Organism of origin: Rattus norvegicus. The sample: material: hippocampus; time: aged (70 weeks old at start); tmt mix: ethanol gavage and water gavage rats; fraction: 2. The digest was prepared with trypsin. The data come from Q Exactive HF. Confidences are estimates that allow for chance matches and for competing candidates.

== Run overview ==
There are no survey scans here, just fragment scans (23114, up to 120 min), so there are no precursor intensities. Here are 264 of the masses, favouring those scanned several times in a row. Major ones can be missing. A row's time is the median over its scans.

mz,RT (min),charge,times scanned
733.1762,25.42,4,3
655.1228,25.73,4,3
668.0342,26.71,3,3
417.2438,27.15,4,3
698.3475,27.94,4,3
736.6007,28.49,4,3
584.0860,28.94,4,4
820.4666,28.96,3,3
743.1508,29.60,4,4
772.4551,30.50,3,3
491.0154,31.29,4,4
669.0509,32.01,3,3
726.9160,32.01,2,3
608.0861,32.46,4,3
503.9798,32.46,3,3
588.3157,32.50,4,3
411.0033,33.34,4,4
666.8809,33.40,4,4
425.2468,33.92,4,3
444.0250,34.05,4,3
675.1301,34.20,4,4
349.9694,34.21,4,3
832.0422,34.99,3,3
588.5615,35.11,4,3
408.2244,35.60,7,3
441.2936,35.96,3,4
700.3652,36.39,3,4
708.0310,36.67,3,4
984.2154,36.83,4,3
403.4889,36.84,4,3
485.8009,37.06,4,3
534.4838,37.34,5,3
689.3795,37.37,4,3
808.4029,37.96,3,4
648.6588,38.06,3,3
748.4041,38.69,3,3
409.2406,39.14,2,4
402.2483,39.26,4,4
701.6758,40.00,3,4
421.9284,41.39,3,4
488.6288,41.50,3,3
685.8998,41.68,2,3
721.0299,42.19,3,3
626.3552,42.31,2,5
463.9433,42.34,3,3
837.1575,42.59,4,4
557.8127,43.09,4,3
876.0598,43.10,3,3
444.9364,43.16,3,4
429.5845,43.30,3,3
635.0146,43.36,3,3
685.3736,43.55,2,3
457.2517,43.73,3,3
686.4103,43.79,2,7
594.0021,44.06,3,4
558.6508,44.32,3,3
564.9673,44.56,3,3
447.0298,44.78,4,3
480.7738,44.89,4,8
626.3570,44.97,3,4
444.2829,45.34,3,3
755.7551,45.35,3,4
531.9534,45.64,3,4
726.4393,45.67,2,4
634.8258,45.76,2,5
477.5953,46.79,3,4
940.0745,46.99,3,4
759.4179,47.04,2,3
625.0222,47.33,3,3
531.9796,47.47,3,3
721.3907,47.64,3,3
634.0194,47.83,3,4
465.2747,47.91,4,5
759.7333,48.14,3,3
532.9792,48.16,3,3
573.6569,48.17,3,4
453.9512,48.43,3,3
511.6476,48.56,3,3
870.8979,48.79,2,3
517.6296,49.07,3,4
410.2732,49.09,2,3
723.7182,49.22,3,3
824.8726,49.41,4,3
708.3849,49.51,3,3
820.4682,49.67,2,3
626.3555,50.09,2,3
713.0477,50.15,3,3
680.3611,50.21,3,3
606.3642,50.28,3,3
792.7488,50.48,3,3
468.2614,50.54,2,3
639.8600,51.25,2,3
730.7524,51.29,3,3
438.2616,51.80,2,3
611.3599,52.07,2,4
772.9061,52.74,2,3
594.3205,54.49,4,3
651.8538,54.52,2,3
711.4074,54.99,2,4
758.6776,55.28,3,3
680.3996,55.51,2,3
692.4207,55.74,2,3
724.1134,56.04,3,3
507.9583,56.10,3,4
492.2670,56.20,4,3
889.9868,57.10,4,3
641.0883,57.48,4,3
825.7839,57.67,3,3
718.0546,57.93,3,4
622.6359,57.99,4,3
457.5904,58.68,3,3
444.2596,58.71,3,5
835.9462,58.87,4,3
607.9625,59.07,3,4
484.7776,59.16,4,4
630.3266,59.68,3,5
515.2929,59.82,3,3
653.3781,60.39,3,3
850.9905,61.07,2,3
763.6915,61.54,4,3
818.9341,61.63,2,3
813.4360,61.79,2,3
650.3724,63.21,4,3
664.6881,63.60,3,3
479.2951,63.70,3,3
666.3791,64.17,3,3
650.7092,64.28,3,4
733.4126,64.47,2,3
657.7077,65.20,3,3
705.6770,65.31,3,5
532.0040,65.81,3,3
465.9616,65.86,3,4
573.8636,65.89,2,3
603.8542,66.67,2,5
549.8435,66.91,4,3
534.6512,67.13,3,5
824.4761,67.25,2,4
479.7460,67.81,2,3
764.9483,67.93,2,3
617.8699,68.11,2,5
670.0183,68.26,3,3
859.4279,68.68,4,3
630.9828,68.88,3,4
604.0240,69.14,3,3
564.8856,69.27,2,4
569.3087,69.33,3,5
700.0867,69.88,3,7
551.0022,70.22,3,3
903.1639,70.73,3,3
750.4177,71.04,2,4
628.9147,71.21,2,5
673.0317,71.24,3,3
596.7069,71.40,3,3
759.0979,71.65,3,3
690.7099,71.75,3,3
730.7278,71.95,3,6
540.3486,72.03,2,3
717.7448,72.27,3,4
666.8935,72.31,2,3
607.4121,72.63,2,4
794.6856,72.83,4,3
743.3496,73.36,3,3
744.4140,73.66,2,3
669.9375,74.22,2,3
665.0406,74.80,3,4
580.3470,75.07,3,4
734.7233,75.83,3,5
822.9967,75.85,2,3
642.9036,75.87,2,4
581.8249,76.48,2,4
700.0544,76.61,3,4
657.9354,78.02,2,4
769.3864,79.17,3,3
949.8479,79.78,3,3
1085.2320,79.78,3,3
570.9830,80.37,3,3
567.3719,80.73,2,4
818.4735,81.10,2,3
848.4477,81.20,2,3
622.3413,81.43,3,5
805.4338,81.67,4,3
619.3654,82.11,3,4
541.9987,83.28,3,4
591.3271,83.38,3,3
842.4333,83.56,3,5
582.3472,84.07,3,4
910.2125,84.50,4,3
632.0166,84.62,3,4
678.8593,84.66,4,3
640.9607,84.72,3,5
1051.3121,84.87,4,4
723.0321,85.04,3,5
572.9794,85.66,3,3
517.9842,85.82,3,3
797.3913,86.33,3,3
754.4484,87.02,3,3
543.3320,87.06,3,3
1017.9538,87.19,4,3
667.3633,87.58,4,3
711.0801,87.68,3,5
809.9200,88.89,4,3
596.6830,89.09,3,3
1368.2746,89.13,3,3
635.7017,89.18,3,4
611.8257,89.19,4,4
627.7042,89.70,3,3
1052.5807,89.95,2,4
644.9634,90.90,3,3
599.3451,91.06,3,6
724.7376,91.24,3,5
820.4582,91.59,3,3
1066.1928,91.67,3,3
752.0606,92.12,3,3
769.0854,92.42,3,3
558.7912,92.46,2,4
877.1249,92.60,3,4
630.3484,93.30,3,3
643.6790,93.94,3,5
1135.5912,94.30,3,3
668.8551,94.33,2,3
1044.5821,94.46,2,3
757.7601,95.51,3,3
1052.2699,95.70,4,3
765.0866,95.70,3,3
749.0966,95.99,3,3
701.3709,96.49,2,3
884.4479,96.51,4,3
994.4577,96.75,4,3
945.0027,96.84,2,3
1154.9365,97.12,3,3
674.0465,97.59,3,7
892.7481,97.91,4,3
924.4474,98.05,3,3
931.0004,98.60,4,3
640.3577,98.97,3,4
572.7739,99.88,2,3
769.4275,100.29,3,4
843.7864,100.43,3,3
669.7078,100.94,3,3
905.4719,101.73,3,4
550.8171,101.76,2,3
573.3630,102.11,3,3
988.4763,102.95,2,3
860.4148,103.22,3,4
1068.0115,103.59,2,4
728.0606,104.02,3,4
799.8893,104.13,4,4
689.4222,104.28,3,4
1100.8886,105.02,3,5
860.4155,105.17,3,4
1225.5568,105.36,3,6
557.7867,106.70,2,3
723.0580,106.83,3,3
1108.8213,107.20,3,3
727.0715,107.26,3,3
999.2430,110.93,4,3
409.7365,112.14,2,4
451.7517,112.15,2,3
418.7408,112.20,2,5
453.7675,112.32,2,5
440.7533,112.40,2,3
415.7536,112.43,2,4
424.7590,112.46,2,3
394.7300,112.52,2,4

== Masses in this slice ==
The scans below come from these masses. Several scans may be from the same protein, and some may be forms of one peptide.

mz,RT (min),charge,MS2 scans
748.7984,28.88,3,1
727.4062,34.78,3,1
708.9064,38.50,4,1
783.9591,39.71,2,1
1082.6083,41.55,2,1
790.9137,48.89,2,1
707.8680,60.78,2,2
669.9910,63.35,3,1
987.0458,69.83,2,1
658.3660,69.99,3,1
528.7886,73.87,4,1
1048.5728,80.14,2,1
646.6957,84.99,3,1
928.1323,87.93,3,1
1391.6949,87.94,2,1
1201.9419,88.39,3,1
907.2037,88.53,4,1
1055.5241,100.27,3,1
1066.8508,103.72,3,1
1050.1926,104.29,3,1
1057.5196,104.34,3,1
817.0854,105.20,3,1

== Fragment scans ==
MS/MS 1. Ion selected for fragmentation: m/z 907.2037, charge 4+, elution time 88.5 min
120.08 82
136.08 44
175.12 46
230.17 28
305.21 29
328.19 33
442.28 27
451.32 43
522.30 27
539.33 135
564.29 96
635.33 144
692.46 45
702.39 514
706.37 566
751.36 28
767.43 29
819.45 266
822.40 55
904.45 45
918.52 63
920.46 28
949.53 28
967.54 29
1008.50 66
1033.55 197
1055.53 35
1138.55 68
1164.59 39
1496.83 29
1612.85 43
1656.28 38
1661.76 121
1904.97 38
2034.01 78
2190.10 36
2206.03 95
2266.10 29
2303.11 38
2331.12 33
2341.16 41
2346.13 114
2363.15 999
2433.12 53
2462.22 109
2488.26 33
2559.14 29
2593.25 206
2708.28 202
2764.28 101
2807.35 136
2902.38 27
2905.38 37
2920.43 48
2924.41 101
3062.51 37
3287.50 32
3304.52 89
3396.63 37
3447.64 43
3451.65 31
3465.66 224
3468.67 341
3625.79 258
Candidates, best first: unknown

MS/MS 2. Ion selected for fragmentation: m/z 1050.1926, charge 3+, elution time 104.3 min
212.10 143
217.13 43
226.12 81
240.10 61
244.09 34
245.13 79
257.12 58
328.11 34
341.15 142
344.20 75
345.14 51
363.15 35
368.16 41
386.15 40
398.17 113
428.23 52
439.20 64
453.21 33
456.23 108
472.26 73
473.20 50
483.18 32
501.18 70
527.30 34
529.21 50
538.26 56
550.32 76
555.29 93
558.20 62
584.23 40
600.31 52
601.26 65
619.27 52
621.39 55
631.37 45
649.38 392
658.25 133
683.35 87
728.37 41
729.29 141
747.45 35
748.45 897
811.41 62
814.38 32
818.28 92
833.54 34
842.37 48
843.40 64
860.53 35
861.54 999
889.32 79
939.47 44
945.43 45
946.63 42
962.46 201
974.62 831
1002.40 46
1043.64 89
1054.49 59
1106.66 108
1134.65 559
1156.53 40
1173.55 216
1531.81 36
Candidates, best first:
1. [TMTpro]-GTSVVLIC[Carbamidomethyl]PQDGMEAIPNPFVQQQDT - 90%
Fragment ions:
212.10: internal PN
217.13: internal PF-CO
226.12: internal PQ
244.09: internal QD
245.13: internal PF
257.12: internal QQ
341.15: internal PQD
344.20: internal PFV
345.14: y3-H2O+
363.15: y3+
386.15: internal C[Carbamidomethyl]PQ
398.17: internal PQDG
456.23: internal PNPF
472.26: internal PFVQ
473.20: y4-H2O+
501.18: internal C[Carbamidomethyl]PQD
529.21: internal PQDGM
550.32: b3+
555.29: internal PNPFV
600.31: internal PFVQQ
601.26: y5-H2O+
619.27: y5+
621.39: a4+
631.37: b4-H2O+
649.38: b4+
658.25: internal PQDGME
683.35: internal PNPFVQ
728.37: internal PFVQQQ
748.45: b5+
833.54: a6+
861.54: b6+
945.43: y8-NH3+
946.63: a7+
962.46: y8+
974.62: b7+
1106.66: a8+
1134.65: b8+
1156.53: y10-NH3+
1173.55: y10+
1531.81: b12+

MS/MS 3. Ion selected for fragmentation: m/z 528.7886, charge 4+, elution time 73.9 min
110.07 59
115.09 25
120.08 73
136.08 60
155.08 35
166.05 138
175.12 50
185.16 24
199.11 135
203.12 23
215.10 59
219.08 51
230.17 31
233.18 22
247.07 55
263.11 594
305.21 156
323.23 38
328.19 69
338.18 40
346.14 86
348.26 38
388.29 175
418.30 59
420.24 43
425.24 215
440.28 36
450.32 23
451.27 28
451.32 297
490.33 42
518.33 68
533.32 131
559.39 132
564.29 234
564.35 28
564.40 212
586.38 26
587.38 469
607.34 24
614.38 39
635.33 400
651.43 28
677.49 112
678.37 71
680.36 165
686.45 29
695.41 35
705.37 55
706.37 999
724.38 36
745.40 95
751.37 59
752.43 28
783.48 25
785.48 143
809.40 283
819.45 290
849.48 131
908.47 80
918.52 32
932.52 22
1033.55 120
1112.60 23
Candidates, best first:
1. [TMTpro]-SGDAAIVDMVPGK[TMTpro]PM[Oxidation] - 98%
Fragment ions:
155.08: internal PG
166.05: y1+
199.11: y2-CH4SO+
215.10: internal VD
219.08: internal DM-CO
247.07: internal DM
263.11: y2+
305.21: tag ion
328.19: internal IVD
346.14: internal VDM
425.24: y5++
490.33: internal GK[TMTpro]
564.29: b3+
587.38: internal PGK[TMTpro]
607.34: a4+
635.33: b4+
678.37: a5+
686.45: internal VPGK[TMTpro]
695.41: y3+
706.37: b5+
752.43: y4+
785.48: y5-CH4SO+
819.45: b6+
849.48: y5+
918.52: b7+
1033.55: b8+

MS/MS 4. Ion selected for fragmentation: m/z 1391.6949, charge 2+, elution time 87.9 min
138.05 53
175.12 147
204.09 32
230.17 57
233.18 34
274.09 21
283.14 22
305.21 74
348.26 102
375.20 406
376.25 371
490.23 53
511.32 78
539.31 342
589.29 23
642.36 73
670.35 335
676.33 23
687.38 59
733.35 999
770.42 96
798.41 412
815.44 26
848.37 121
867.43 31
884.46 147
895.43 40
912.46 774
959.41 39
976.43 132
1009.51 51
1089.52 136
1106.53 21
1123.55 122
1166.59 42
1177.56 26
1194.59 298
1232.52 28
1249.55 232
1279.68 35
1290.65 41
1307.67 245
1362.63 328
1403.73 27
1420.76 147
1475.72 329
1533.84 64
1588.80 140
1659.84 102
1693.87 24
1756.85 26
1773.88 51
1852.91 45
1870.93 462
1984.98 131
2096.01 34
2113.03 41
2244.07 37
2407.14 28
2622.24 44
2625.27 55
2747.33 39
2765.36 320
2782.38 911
Candidates, best first:
1. [TMTpro]-AYMQNPNAIILC[Carbamidomethyl]IQDGSVDAER - 99%
Fragment ions:
175.12: y1+
283.14: internal PNA
305.21: tag ion
348.26: a1+
375.20: y3+
376.25: b1+
490.23: y4+
511.32: a2+
539.31: b2+
589.29: y5+
642.36: a3+
670.35: b3+
676.33: y6+
733.35: y7+
770.42: a4+
798.41: b4+
848.37: y8+
884.46: a5+
895.43: b5-NH3+
912.46: b5+
959.41: y9-NH3+
976.43: y9+
1009.51: b6+
1089.52: y10+
1106.53: b7-NH3+
1123.55: b7+
1166.59: a8+
1177.56: b8-NH3+
1194.59: b8+
1232.52: y11-NH3+
1249.55: y11+
1279.68: a9+
1290.65: b9-NH3+
1307.67: b9+
1362.63: y12+
1403.73: b10-NH3+
1420.76: b10+
1475.72: y13+
1533.84: b11+
1588.80: y14+
1659.84: y15+
1693.87: b12+
1756.85: y16-NH3+
1773.88: y16+
1852.91: y17-H2O+
1870.93: y17+
1984.98: y18+
2096.01: y19-NH3+
2113.03: y19+
2244.07: y20+
2407.14: y21+
2782.38: precursor+

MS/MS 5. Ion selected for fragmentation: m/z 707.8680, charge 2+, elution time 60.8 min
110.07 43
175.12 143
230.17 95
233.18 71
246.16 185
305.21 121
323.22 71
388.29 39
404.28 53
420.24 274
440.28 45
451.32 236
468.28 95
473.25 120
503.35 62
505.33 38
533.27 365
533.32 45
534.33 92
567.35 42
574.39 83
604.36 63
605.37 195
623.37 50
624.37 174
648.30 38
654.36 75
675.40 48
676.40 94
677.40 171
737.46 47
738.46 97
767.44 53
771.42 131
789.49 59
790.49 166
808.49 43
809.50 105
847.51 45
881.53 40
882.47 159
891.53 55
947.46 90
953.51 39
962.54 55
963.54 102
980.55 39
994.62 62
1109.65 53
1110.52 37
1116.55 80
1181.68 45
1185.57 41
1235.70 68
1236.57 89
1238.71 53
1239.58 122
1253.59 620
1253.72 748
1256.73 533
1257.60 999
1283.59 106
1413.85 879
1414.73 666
Candidates, best first:
1. [TMTpro]-YWLDASEAR - 90%
Fragment ions:
175.12: y1+
246.16: y2+
305.21: tag ion
440.28: a1+
468.28: b1+
533.27: y5+
648.30: y6+
654.36: b2+
767.44: b3+
882.47: b4+
947.46: y8+
953.51: b5+
1414.73: precursor+

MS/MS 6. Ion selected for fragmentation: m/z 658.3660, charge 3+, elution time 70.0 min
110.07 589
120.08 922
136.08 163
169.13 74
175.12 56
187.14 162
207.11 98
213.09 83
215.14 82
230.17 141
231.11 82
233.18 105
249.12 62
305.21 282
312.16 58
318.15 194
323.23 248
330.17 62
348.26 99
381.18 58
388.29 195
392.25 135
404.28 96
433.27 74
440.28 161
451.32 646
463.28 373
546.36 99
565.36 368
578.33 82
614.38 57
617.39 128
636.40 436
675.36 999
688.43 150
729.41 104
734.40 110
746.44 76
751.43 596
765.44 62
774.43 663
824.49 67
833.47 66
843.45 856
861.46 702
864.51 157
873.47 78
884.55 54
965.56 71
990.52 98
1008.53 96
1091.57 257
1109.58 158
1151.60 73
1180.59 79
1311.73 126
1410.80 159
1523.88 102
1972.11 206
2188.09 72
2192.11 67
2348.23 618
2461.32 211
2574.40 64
Candidates, best first:
1. [TMTpro]-SAPDVSFTIDANK[TMTpro] - 99%
Fragment ions:
120.08: F immonium
187.14: internal TI-CO
213.09: internal PD
215.14: internal TI
231.11: internal FT-H2O
249.12: internal FT
305.21: tag ion
312.16: internal PDV
330.17: internal TID
392.25: b1+
451.32: y1+
463.28: b2+
565.36: y2+
636.40: y3+
675.36: b4+
734.40: y4-NH3+
746.44: a5+
751.43: y4+
774.43: b5+
833.47: a6+
843.45: b6-H2O+
861.46: b6+
864.51: y5+
965.56: y6+
990.52: b7-H2O+
1008.53: b7+
1091.57: b8-H2O+
1109.58: b8+

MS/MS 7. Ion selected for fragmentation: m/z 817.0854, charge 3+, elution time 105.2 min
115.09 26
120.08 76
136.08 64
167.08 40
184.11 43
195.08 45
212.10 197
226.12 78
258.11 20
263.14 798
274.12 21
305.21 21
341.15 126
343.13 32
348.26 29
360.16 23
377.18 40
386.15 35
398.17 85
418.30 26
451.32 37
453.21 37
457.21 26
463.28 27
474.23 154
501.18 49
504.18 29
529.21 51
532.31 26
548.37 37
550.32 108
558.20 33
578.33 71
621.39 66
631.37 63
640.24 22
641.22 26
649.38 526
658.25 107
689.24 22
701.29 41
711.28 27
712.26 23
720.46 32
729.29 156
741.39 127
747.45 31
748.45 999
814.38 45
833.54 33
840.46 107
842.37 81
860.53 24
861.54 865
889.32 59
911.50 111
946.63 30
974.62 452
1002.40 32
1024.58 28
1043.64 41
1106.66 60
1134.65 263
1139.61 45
Compared with scan 2, the neutral mass is about 699.32 Da lighter. Recurring here: scan 2's b3+, b4+, b5+, b6+, b7+ and b8+. Shifted by that mass: scan 2's y8+ to 263.14 (y2+ here), y10+ to 474.23 (y4+ here).
Candidates, best first:
1. [TMTpro]-GTSVVLIC[Carbamidomethyl]PQDGMEAIPNPF - 99%
Fragment ions:
120.08: F immonium
184.11: internal PN-CO
212.10: internal PN
226.12: internal PQ
263.14: y2+
274.12: internal IC[Carbamidomethyl]
305.21: tag ion
341.15: internal PQD
360.16: y3-NH3+
377.18: y3+
386.15: internal C[Carbamidomethyl]PQ
398.17: internal PQDG
457.21: y4-NH3+
463.28: b2+
474.23: y4+
501.18: internal C[Carbamidomethyl]PQD
529.21: internal PQDGM
532.31: b3-H2O+
550.32: b3+
621.39: a4+
631.37: b4-H2O+
649.38: b4+
658.25: internal PQDGME
720.46: a5+
748.45: b5+
833.54: a6+
861.54: b6+
946.63: a7+
974.62: b7+
1106.66: a8+
1134.65: b8+

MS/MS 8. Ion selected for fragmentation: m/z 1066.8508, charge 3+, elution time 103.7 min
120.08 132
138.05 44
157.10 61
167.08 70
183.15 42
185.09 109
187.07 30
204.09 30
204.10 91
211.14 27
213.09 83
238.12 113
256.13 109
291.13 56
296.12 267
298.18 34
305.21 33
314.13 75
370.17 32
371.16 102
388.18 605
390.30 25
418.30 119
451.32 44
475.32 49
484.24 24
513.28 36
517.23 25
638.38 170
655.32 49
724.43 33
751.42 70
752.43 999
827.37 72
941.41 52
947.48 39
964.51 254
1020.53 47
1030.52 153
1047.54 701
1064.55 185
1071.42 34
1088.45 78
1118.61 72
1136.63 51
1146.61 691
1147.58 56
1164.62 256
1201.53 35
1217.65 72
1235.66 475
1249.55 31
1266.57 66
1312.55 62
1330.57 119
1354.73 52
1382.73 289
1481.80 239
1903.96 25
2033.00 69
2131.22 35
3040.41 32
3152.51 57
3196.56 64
Candidates, best first:
1. [TMTpro]-IGYNPDTVAFVPISGWNGDNM[Oxidation]LEPSAN - 85%
2. [TMTpro]-IGYNPDTVAFVPISGW[Oxidation]NGDNMLEPSAN - 10%
Fragment ions for the leading candidate:
120.08: F immonium
157.10: internal PS-CO
167.08: internal PS-H2O
183.15: internal PI-CO
185.09: internal PS
187.07: y2-NH3+
204.10: y2+
211.14: internal PI
213.09: internal PD
238.12: internal PSA-H2O
256.13: internal PSA
291.13: y3+
296.12: internal PDT-H2O
298.18: internal PIS
305.21: tag ion
314.13: internal PDT
370.17: y4-H2O+
371.16: y4-NH3+
388.18: y4+
390.30: a1+
418.30: b1+
475.32: b2+
484.24: internal PDTVA
517.23: y5+
638.38: b3+
655.32: internal PISGWN
724.43: a4+
752.43: b4+
947.48: b6-NH3+
964.51: b6+
1047.54: b7-H2O+
1136.63: a8+
1146.61: b8-H2O+
1164.62: b8+
1217.65: b9-H2O+
1235.66: b9+
1354.73: a10+
1382.73: b10+
1481.80: b11+

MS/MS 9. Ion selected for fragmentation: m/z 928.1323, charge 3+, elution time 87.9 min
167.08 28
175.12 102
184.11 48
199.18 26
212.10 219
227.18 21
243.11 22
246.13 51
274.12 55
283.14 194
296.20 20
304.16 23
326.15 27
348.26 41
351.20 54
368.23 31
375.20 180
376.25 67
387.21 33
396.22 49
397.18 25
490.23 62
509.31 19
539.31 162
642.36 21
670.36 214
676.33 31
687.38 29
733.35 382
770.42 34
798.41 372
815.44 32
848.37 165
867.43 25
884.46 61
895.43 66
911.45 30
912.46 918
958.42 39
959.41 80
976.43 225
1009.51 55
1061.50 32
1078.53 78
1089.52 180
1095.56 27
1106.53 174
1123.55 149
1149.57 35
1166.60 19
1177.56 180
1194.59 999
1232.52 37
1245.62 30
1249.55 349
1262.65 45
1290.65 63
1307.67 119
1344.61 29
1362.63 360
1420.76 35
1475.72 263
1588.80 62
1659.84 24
The same neutral mass as scan 4, in a different charge state and at about the same time. The peaks in common include scan 4's y8+, y9+, y10+, y11+, y12+, y13+, y14+ and y15+.
Candidates, best first:
1. [TMTpro]-AYMQNPNAIILC[Carbamidomethyl]IQDGSVDAER - 99%
Fragment ions:
175.12: y1+
184.11: internal NP-CO
199.18: internal II-CO
212.10: internal NP
227.18: internal II
243.11: internal QN
246.13: internal LC[Carbamidomethyl]-CO
274.12: internal LC[Carbamidomethyl]
283.14: internal PNA
304.16: y2+
326.15: internal NPN
348.26: a1+
375.20: y3+
376.25: b1+
387.21: internal ILC[Carbamidomethyl]
396.22: internal PNAI
397.18: internal NPNA
490.23: y4+
509.31: internal PNAII
539.31: b2+
642.36: a3+
670.36: b3+
676.33: y6+
733.35: y7+
770.42: a4+
798.41: b4+
848.37: y8+
884.46: a5+
895.43: b5-NH3+
912.46: b5+
958.42: y9-H2O+
959.41: y9-NH3+
976.43: y9+
1009.51: b6+
1089.52: y10+
1095.56: a7+
1106.53: b7-NH3+
1123.55: b7+
1166.60: a8+
1177.56: b8-NH3+
1194.59: b8+
1232.52: y11-NH3+
1249.55: y11+
1290.65: b9-NH3+
1307.67: b9+
1344.61: y12-H2O+
1362.63: y12+
1420.76: b10+
1475.72: y13+
1588.80: y14+
1659.84: y15+

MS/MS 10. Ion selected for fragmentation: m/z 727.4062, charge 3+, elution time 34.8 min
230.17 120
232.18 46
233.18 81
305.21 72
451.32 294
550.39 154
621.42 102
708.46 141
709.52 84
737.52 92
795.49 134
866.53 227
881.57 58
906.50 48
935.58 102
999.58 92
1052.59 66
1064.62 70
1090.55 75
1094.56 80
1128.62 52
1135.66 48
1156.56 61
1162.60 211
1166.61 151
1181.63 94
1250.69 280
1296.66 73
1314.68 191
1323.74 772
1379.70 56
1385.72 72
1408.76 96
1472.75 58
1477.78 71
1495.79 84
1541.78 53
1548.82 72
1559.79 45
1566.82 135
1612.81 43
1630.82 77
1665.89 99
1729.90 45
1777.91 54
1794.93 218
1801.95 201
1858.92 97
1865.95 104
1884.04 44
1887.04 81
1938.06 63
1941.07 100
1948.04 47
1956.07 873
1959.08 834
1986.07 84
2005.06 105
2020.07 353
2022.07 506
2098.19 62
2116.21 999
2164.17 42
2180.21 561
Candidates, best first:
1. [TMTpro]-K[TMTpro]M[Oxidation]DEADASSAVK[TMTpro] - 99%
Fragment ions:
305.21: tag ion
451.32: y1+
550.39: y2+
621.42: y3+
708.46: y4+
709.52: a1+
737.52: b1+
795.49: y5+
866.53: y6+
935.58: b3-CH4SO+
999.58: b3+
1052.59: y8+
1064.62: b4-CH4SO+
1128.62: b4+
1135.66: b5-CH4SO+
1181.63: y9+
1250.69: b6-CH4SO+
1296.66: y10+
1314.68: b6+
1379.70: y11-CH4SO+
1385.72: b7+
1408.76: b8-CH4SO+
1472.75: b8+
1495.79: b9-CH4SO+
1541.78: b9-H2O+
1559.79: b9+
1566.82: b10-CH4SO+
1612.81: b10-H2O+
1630.82: b10+
1665.89: b11-CH4SO+
1729.90: b11+
2180.21: precursor+

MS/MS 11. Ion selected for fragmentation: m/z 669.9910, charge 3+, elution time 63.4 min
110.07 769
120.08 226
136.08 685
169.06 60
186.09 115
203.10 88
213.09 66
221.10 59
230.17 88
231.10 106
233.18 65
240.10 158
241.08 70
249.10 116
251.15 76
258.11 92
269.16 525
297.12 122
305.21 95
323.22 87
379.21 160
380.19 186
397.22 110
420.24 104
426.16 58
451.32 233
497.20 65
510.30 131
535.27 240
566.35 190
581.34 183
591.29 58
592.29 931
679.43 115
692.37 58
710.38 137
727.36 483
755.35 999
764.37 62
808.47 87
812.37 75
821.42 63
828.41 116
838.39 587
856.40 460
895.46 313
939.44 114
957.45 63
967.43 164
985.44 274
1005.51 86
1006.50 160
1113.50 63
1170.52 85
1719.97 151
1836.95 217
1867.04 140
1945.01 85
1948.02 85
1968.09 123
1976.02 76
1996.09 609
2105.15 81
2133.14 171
Candidates, best first:
1. [TMTpro]-DDGYTEQGQEALQHL - 99%
Fragment ions:
110.07: H immonium
136.08: Y immonium
186.09: internal QG
203.10: internal TE-CO
213.09: internal TE-H2O
231.10: internal TE
240.10: internal EQ-H2O
251.15: y2-H2O+
258.11: internal EQ
269.16: y2+
305.21: tag ion
379.21: y3-H2O+
380.19: y3-NH3+
397.22: y3+
420.24: b1+
510.30: y4+
535.27: b2+
581.34: y5+
592.29: b3+
692.37: y6-H2O+
710.38: y6+
727.36: a4+
755.35: b4+
821.42: y7-NH3+
828.41: a5+
838.39: b5-H2O+
856.40: b5+
895.46: y8+
957.45: a6+
967.43: b6-H2O+
985.44: b6+
1005.51: y9-H2O+
1006.50: y9-NH3+
1113.50: b7+
1170.52: b8+

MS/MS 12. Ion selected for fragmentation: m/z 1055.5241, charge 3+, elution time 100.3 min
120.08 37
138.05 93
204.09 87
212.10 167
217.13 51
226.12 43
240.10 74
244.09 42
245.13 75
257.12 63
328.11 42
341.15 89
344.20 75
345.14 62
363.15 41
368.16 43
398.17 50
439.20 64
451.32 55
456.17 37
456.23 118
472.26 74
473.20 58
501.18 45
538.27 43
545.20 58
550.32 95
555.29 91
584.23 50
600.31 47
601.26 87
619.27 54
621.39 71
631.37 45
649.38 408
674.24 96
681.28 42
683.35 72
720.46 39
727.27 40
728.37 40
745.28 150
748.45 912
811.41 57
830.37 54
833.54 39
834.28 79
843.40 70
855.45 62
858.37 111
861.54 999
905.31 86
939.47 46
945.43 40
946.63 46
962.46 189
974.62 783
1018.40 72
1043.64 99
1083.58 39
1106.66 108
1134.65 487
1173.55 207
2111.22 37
Relative to scan 2, the neutral mass is about 15.99 Da heavier. Recurring here: that scan's b5+, b6+, b7+, b8+, y3+, y5+, y8+ and y10+.
Candidates, best first:
1. [TMTpro]-GTSVVLIC[Carbamidomethyl]PQDGM[Oxidation]EAIPNPFVQQQDT - 90%
Fragment ions:
120.08: F immonium
212.10: internal PN
217.13: internal PF-CO
226.12: internal PQ
244.09: internal QD
245.13: internal PF
257.12: internal QQ
341.15: internal PQD
344.20: internal PFV
345.14: y3-H2O+
363.15: y3+
398.17: internal PQDG
456.23: internal PNPF
472.26: internal PFVQ
473.20: y4-H2O+
501.18: internal C[Carbamidomethyl]PQD
545.20: internal PQDGM[Oxidation]
550.32: b3+
555.29: internal PNPFV
600.31: internal PFVQQ
601.26: y5-H2O+
619.27: y5+
621.39: a4+
631.37: b4-H2O+
649.38: b4+
674.24: internal PQDGM[Oxidation]E
683.35: internal PNPFVQ
720.46: a5+
728.37: internal PFVQQQ
748.45: b5+
833.54: a6+
861.54: b6+
945.43: y8-NH3+
946.63: a7+
962.46: y8+
974.62: b7+
1106.66: a8+
1134.65: b8+
1173.55: y10+

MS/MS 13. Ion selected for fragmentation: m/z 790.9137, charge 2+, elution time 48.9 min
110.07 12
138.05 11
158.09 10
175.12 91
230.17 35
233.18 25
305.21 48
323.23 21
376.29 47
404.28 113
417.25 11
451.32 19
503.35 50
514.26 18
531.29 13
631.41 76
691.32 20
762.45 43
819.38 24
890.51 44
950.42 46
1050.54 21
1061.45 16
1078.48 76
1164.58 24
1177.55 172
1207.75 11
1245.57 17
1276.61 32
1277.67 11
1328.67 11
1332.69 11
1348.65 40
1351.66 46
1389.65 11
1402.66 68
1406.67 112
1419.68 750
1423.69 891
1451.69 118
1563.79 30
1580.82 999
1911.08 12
Candidates, best first:
1. [TMTpro]-VVQMQC[Carbamidomethyl]NLER - 99%
Fragment ions:
158.09: y1-NH3+
175.12: y1+
305.21: tag ion
376.29: a1+
404.28: b1+
417.25: y3+
503.35: b2+
514.26: y4-NH3+
531.29: y4+
631.41: b3+
691.32: y5+
762.45: b4+
819.38: y6+
890.51: b5+
950.42: y7+
1050.54: b6+
1061.45: y8-NH3+
1078.48: y8+
1164.58: b7+
1177.55: y9+
1277.67: b8+
1580.82: precursor+

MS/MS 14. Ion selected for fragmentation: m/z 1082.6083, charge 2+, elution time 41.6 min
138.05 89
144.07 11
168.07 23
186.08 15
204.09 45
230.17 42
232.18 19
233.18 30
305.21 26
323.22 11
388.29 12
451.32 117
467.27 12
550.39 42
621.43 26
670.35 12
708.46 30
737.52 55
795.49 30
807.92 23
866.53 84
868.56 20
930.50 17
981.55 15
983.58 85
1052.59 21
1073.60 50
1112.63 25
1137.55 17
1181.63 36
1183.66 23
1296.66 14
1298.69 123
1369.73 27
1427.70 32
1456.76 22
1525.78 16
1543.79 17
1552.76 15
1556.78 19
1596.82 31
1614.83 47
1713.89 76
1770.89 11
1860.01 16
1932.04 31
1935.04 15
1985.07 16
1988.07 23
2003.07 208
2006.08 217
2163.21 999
Relative to scan 10, the neutral mass is about 15.99 Da lighter. Shared peaks include that scan's y2+, y3+, y4+, y5+, y6+, y8+, y9+ and y10+. Shifted by that mass: scan 10's b3+ to 983.58, b4+ to 1112.63, b6+ to 1298.69, b7+ to 1369.73, b8+ to 1456.76.
Candidates, best first:
1. [TMTpro]-K[TMTpro]MDEADASSAVK[TMTpro] - 99%
Fragment ions:
305.21: tag ion
451.32: y1+
550.39: y2+
621.43: y3+
708.46: y4+
737.52: b1+
795.49: y5+
807.92: b10++
866.53: y6+
868.56: b2+
981.55: y7+
983.58: b3+
1052.59: y8+
1073.60: precursor-H2O++
1112.63: b4+
1181.63: y9+
1183.66: b5+
1296.66: y10+
1298.69: b6+
1369.73: b7+
1427.70: y11+
1456.76: b8+
1525.78: b9-H2O+
1543.79: b9+
1596.82: b10-H2O+
1614.83: b10+
1713.89: b11+

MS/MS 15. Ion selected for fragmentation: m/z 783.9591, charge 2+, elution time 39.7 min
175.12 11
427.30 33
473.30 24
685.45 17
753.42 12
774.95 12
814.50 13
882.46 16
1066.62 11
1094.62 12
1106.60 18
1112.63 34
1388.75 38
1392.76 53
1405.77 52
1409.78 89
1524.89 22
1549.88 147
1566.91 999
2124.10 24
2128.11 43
Candidates, best first: no reliable match

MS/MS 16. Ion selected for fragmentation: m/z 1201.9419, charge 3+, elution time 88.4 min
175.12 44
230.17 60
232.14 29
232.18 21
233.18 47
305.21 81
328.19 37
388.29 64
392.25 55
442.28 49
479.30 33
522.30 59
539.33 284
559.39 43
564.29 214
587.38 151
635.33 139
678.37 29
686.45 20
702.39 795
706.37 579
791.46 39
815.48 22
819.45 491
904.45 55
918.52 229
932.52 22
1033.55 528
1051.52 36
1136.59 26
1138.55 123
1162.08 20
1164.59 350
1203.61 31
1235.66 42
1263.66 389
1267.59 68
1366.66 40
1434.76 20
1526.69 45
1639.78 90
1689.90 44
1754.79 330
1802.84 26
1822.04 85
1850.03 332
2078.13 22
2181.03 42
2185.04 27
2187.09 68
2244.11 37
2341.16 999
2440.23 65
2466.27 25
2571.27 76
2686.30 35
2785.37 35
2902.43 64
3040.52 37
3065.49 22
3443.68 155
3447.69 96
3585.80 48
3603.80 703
Against scan 3, the neutral mass is about 1491.68 Da heavier. The peaks in common include that scan's b3+, b4+, b5+, b6+, b7+ and b8+. Moved by the same mass: scan 3's y2+ to 1754.79 (y15+ here), y3+ to 2187.09 (y16+ here), y4+ to 2244.11 (y17+ here), y5+ to 2341.16 (y18+ here).
Candidates, best first:
1. [TMTpro]-SGDAAIVDMVPGK[TMTpro]PMC[Carbamidomethyl]VESFSDYPPLGR - 99%
Fragment ions:
175.12: y1+
232.14: y2+
305.21: tag ion
328.19: internal IVD
392.25: b1+
442.28: y4+
522.30: y5-NH3+
539.33: y5+
564.29: b3+
587.38: internal PGK[TMTpro]
635.33: b4+
678.37: a5+
686.45: internal VPGK[TMTpro]
702.39: y6+
706.37: b5+
791.46: a6+
815.48: internal PGK[TMTpro]PM
819.45: b6+
904.45: y8+
918.52: b7+
1033.55: b8+
1051.52: y9+
1136.59: a9+
1138.55: y10+
1162.08: y18-H2O++
1164.59: b9+
1235.66: a10+
1263.66: b10+
1267.59: y11+
1366.66: y12+
1526.69: y13+
1754.79: y15+
1822.04: a13+
1850.03: b13+
2078.13: b15+
2187.09: y16+
2244.11: y17+
2341.16: y18+
2440.23: y19+
2466.27: b18+
2571.27: y20+
2686.30: y21+
2785.37: y22+
2902.43: b22+
3040.52: y25+
3065.49: b23+
3603.80: precursor+

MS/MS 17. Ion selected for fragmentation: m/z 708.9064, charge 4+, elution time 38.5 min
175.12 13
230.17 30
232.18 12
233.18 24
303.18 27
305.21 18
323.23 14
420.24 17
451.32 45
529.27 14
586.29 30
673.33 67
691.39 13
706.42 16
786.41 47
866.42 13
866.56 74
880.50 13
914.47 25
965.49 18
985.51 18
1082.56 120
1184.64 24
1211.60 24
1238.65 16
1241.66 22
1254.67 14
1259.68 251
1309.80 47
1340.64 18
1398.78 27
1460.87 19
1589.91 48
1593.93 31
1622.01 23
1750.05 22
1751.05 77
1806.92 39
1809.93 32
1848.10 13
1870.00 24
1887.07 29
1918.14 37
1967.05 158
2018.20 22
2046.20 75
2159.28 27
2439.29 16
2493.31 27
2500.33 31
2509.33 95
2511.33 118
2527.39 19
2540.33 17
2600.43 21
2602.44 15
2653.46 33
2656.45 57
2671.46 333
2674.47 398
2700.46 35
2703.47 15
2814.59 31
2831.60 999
Candidates, best first:
1. [TMTpro]-K[TMTpro]EPPK[TMTpro]EEPAQLSGPEAGR - 99%
Fragment ions:
175.12: y1+
303.18: y3+
305.21: tag ion
529.27: y5+
586.29: y6+
673.33: y7+
786.41: y8+
866.56: b2+
914.47: y9+
985.51: y10+
1082.56: y11+
1211.60: y12+
1340.64: y13+
1622.01: b6+
1751.05: b7+
1848.10: b8+
1870.00: y15+
1967.05: y16+

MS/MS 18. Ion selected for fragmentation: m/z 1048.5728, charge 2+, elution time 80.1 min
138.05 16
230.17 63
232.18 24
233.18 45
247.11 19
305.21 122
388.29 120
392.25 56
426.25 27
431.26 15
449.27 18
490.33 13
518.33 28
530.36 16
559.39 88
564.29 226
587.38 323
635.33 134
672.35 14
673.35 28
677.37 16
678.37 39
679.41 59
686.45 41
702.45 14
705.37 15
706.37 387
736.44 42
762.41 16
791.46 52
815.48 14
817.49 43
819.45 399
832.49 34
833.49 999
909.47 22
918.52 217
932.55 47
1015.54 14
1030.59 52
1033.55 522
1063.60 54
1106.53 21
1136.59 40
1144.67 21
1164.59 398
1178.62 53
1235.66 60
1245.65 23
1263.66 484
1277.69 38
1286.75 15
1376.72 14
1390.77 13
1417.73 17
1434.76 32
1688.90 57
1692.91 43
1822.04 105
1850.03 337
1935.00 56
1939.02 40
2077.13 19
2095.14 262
Relative to scan 3, this peptide measures about 15.99 Da lighter. Shared peaks include scan 3's b3+, b4+, b5+, b6+, b7+ and b8+. Shifted by that mass: that scan's y2+ to 247.11, y3+ to 679.41, y4+ to 736.44, y5+ to 833.49.
Candidates, best first:
1. [TMTpro]-SGDAAIVDMVPGK[TMTpro]PM - 99%
Fragment ions:
247.11: y2+
305.21: tag ion
392.25: b1+
431.26: b2-H2O+
449.27: b2+
490.33: internal GK[TMTpro]
530.36: internal K[TMTpro]P
564.29: b3+
587.38: internal PGK[TMTpro]
635.33: b4+
678.37: a5+
679.41: y3+
686.45: internal VPGK[TMTpro]
706.37: b5+
736.44: y4+
791.46: a6+
819.45: b6+
833.49: y5+
918.52: b7+
932.55: y6+
1015.54: b8-H2O+
1033.55: b8+
1063.60: y7+
1136.59: a9+
1164.59: b9+
1178.62: y8+
1235.66: a10+
1245.65: b10-H2O+
1263.66: b10+
1277.69: y9+
1390.77: y10+
1417.73: b12+
1822.04: a13+
1850.03: b13+

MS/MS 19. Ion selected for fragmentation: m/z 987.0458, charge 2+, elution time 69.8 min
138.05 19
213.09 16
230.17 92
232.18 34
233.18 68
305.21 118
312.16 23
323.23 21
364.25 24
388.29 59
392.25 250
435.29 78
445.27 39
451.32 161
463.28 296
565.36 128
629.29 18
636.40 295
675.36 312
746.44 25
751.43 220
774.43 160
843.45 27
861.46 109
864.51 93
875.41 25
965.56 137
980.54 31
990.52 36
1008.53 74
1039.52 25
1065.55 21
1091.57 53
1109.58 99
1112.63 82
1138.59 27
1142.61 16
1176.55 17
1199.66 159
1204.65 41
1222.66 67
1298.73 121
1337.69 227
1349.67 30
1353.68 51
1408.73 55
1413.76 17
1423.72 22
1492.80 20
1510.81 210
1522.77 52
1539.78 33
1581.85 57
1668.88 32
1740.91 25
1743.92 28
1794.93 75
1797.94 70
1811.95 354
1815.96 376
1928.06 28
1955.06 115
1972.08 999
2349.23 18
Same neutral mass as scan 6, in a different charge state and at about the same time. Shared peaks include scan 6's b7+, b8+, y1+, y2+, y3+, y4+, y5+ and y6+.
Candidates, best first:
1. [TMTpro]-SAPDVSFTIDANK[TMTpro] - 99%
Fragment ions:
213.09: internal PD
305.21: tag ion
312.16: internal PDV
364.25: a1+
392.25: b1+
435.29: a2+
445.27: b2-H2O+
451.32: y1+
463.28: b2+
565.36: y2+
636.40: y3+
675.36: b4+
746.44: a5+
751.43: y4+
774.43: b5+
843.45: b6-H2O+
861.46: b6+
864.51: y5+
965.56: y6+
980.54: a7+
990.52: b7-H2O+
1008.53: b7+
1091.57: b8-H2O+
1109.58: b8+
1112.63: y7+
1199.66: y8+
1204.65: b9-H2O+
1222.66: b9+
1298.73: y9+
1337.69: b10+
1408.73: b11+
1413.76: y10+
1492.80: y11-H2O+
1510.81: y11+
1522.77: b12+
1581.85: y12+

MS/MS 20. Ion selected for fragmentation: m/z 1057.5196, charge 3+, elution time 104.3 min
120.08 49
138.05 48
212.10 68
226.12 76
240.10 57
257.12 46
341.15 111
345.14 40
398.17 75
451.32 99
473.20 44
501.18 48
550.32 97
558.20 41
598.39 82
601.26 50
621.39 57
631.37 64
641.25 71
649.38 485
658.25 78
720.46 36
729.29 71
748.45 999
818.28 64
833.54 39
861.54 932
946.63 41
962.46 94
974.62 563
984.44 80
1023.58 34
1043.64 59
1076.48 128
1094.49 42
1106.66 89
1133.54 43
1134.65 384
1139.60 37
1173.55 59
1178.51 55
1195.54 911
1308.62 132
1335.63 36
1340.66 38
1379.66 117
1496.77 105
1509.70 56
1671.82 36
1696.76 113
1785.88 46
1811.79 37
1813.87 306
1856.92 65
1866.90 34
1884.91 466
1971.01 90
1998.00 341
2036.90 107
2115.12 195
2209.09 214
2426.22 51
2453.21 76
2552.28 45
Relative to scan 2, this peptide measures about 21.98 Da heavier. Recurring here: that scan's b3+, b4+, b5+, b6+, b7+, b8+, y8+ and y10+.
Candidates, best first:
1. [TMTpro]-GTSVVLIC[Carbamidomethyl]PQDGMEAIPNPFVQQQDT and a sodium ion in place of a proton (+21.982 Da), position not fixed by the fragments - 90%
Fragment ions:
120.08: F immonium
212.10: internal PN
226.12: internal PQ
257.12: internal QQ
341.15: internal PQD
345.14: y3-H2O+
398.17: internal PQDG
473.20: y4-H2O+
501.18: internal C[Carbamidomethyl]PQD
550.32: b3+
601.26: y5-H2O+
621.39: a4+
631.37: b4-H2O+
649.38: b4+
720.46: a5+
748.45: b5+
833.54: a6+
861.54: b6+
946.63: a7+
962.46: y8+
974.62: b7+
1106.66: a8+
1134.65: b8+
1173.55: y10+
1696.76: y15+
1785.88: a14+
1811.79: y16+
1813.87: b14+
1856.92: a15+
1866.90: b15-H2O+
1884.91: b15+
1998.00: b16+
2036.90: y18+
2209.09: b18+
2453.21: b20+
2552.28: b21+

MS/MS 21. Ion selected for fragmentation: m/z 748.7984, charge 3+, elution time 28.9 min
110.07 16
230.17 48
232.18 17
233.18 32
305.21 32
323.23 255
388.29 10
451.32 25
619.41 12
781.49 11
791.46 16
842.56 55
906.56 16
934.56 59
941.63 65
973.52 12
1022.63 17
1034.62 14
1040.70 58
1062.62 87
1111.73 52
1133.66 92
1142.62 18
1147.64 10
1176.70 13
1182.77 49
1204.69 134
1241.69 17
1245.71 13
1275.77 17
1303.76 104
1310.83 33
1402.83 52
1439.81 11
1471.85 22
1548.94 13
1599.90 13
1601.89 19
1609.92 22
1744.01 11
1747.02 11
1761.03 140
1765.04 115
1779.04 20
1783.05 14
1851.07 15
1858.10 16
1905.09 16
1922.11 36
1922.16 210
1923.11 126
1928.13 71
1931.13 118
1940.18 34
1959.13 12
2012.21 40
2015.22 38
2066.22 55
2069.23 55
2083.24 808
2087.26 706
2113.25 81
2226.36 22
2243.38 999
Candidates, best first: no reliable match

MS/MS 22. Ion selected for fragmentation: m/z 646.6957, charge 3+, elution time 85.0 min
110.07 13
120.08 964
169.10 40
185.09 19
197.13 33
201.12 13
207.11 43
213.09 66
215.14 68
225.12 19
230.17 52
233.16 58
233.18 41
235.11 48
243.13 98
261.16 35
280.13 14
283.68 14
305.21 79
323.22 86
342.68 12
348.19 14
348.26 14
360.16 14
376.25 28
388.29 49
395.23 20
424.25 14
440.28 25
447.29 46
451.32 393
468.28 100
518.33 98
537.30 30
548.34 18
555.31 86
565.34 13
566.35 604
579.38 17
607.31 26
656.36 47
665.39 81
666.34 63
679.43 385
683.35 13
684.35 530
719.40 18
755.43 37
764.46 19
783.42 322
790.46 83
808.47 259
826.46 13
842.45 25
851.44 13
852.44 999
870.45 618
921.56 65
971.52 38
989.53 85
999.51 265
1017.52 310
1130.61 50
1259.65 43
Candidates, best first:
1. [TMTpro]-YSEVSFLELDK[TMTpro] - 99%
Fragment ions:
120.08: F immonium
207.11: internal SF-CO
215.14: internal LE-CO
225.12: internal LE-H2O
233.16: internal FL-CO
235.11: internal SF
243.13: internal LE
261.16: internal FL
283.68: y2++
305.21: tag ion
348.19: internal SFL
440.28: a1+
451.32: y1+
468.28: b1+
537.30: b2-H2O+
548.34: y2-H2O+
555.31: b2+
566.35: y2+
656.36: a3+
666.34: b3-H2O+
679.43: y3+
684.35: b3+
755.43: a4+
783.42: b4+
790.46: y4-H2O+
808.47: y4+
842.45: a5+
852.44: b5-H2O+
870.45: b5+
921.56: y5+
989.53: a6+
999.51: b6-H2O+
1017.52: b6+
1130.61: b7+
1259.65: b8+

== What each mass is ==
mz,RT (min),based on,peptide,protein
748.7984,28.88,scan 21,not assigned,-
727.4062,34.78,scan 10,[TMTpro]-K[TMTpro]M[Oxidation]DEADASSAVK[TMTpro],Tardbp
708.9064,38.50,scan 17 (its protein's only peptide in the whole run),[TMTpro]-K[TMTpro]EPPK[TMTpro]EEPAQLSGPEAGR,Prrc2a (rests on one peptide)
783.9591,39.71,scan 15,not assigned,-
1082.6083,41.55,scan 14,[TMTpro]-K[TMTpro]MDEADASSAVK[TMTpro],Tardbp
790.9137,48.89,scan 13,[TMTpro]-VVQMQC[Carbamidomethyl]NLER,Nrbp2
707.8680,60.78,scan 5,[TMTpro]-YWLDASEAR,Nrbp2
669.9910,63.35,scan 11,[TMTpro]-DDGYTEQGQEALQHL,Rilpl1
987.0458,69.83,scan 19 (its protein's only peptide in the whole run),[TMTpro]-SAPDVSFTIDANK[TMTpro],Dtna (rests on one peptide)
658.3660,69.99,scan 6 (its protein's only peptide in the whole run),[TMTpro]-SAPDVSFTIDANK[TMTpro],Dtna (rests on one peptide)
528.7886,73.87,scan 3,[TMTpro]-SGDAAIVDMVPGK[TMTpro]PM[Oxidation],Eef1a1
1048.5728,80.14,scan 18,[TMTpro]-SGDAAIVDMVPGK[TMTpro]PM,Eef1a1
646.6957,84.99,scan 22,[TMTpro]-YSEVSFLELDK[TMTpro],Nrbp2
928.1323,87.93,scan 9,[TMTpro]-AYMQNPNAIILC[Carbamidomethyl]IQDGSVDAER,Opa1
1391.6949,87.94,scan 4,[TMTpro]-AYMQNPNAIILC[Carbamidomethyl]IQDGSVDAER,Opa1
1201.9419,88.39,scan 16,[TMTpro]-SGDAAIVDMVPGK[TMTpro]PMC[Carbamidomethyl]VESFSDYPPLGR,Eef1a1
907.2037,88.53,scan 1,not assigned,-
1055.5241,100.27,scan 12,[TMTpro]-GTSVVLIC[Carbamidomethyl]PQDGM[Oxidation]EAIPNPFVQQQDT,Lsm7
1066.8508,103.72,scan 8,[TMTpro]-IGYNPDTVAFVPISGWNGDNM[Oxidation]LEPSAN (site uncertain),Eef1a1
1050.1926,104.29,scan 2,[TMTpro]-GTSVVLIC[Carbamidomethyl]PQDGMEAIPNPFVQQQDT,Lsm7
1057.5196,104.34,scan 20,[TMTpro]-GTSVVLIC[Carbamidomethyl]PQDGMEAIPNPFVQQQDT with a sodium ion in place of a proton (+21.982 Da) (unlocalised),Lsm7
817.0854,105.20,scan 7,[TMTpro]-GTSVVLIC[Carbamidomethyl]PQDGMEAIPNPF,Lsm7

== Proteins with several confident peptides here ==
- Scans 2, 7, 12 and 20: 2 peptides of U6 snRNA-associated Sm-like protein LSm7 (Lsm7, A0A8I5ZMR4). These scans cover residues 116-141 of its 141 residues.
- Scans 3, 8, 16 and 18: 3 peptides of Elongation factor 1-alpha 1 (Eef1a1, P62630). These scans cover residues 181-207 and 396-423 of its 462 residues.
- Scans 5, 13 and 22: 3 peptides of Nuclear receptor binding protein 2 (Nrbp2, D3ZA69). These scans cover residues 106-114, 358-368 and 420-429 of its 499 residues.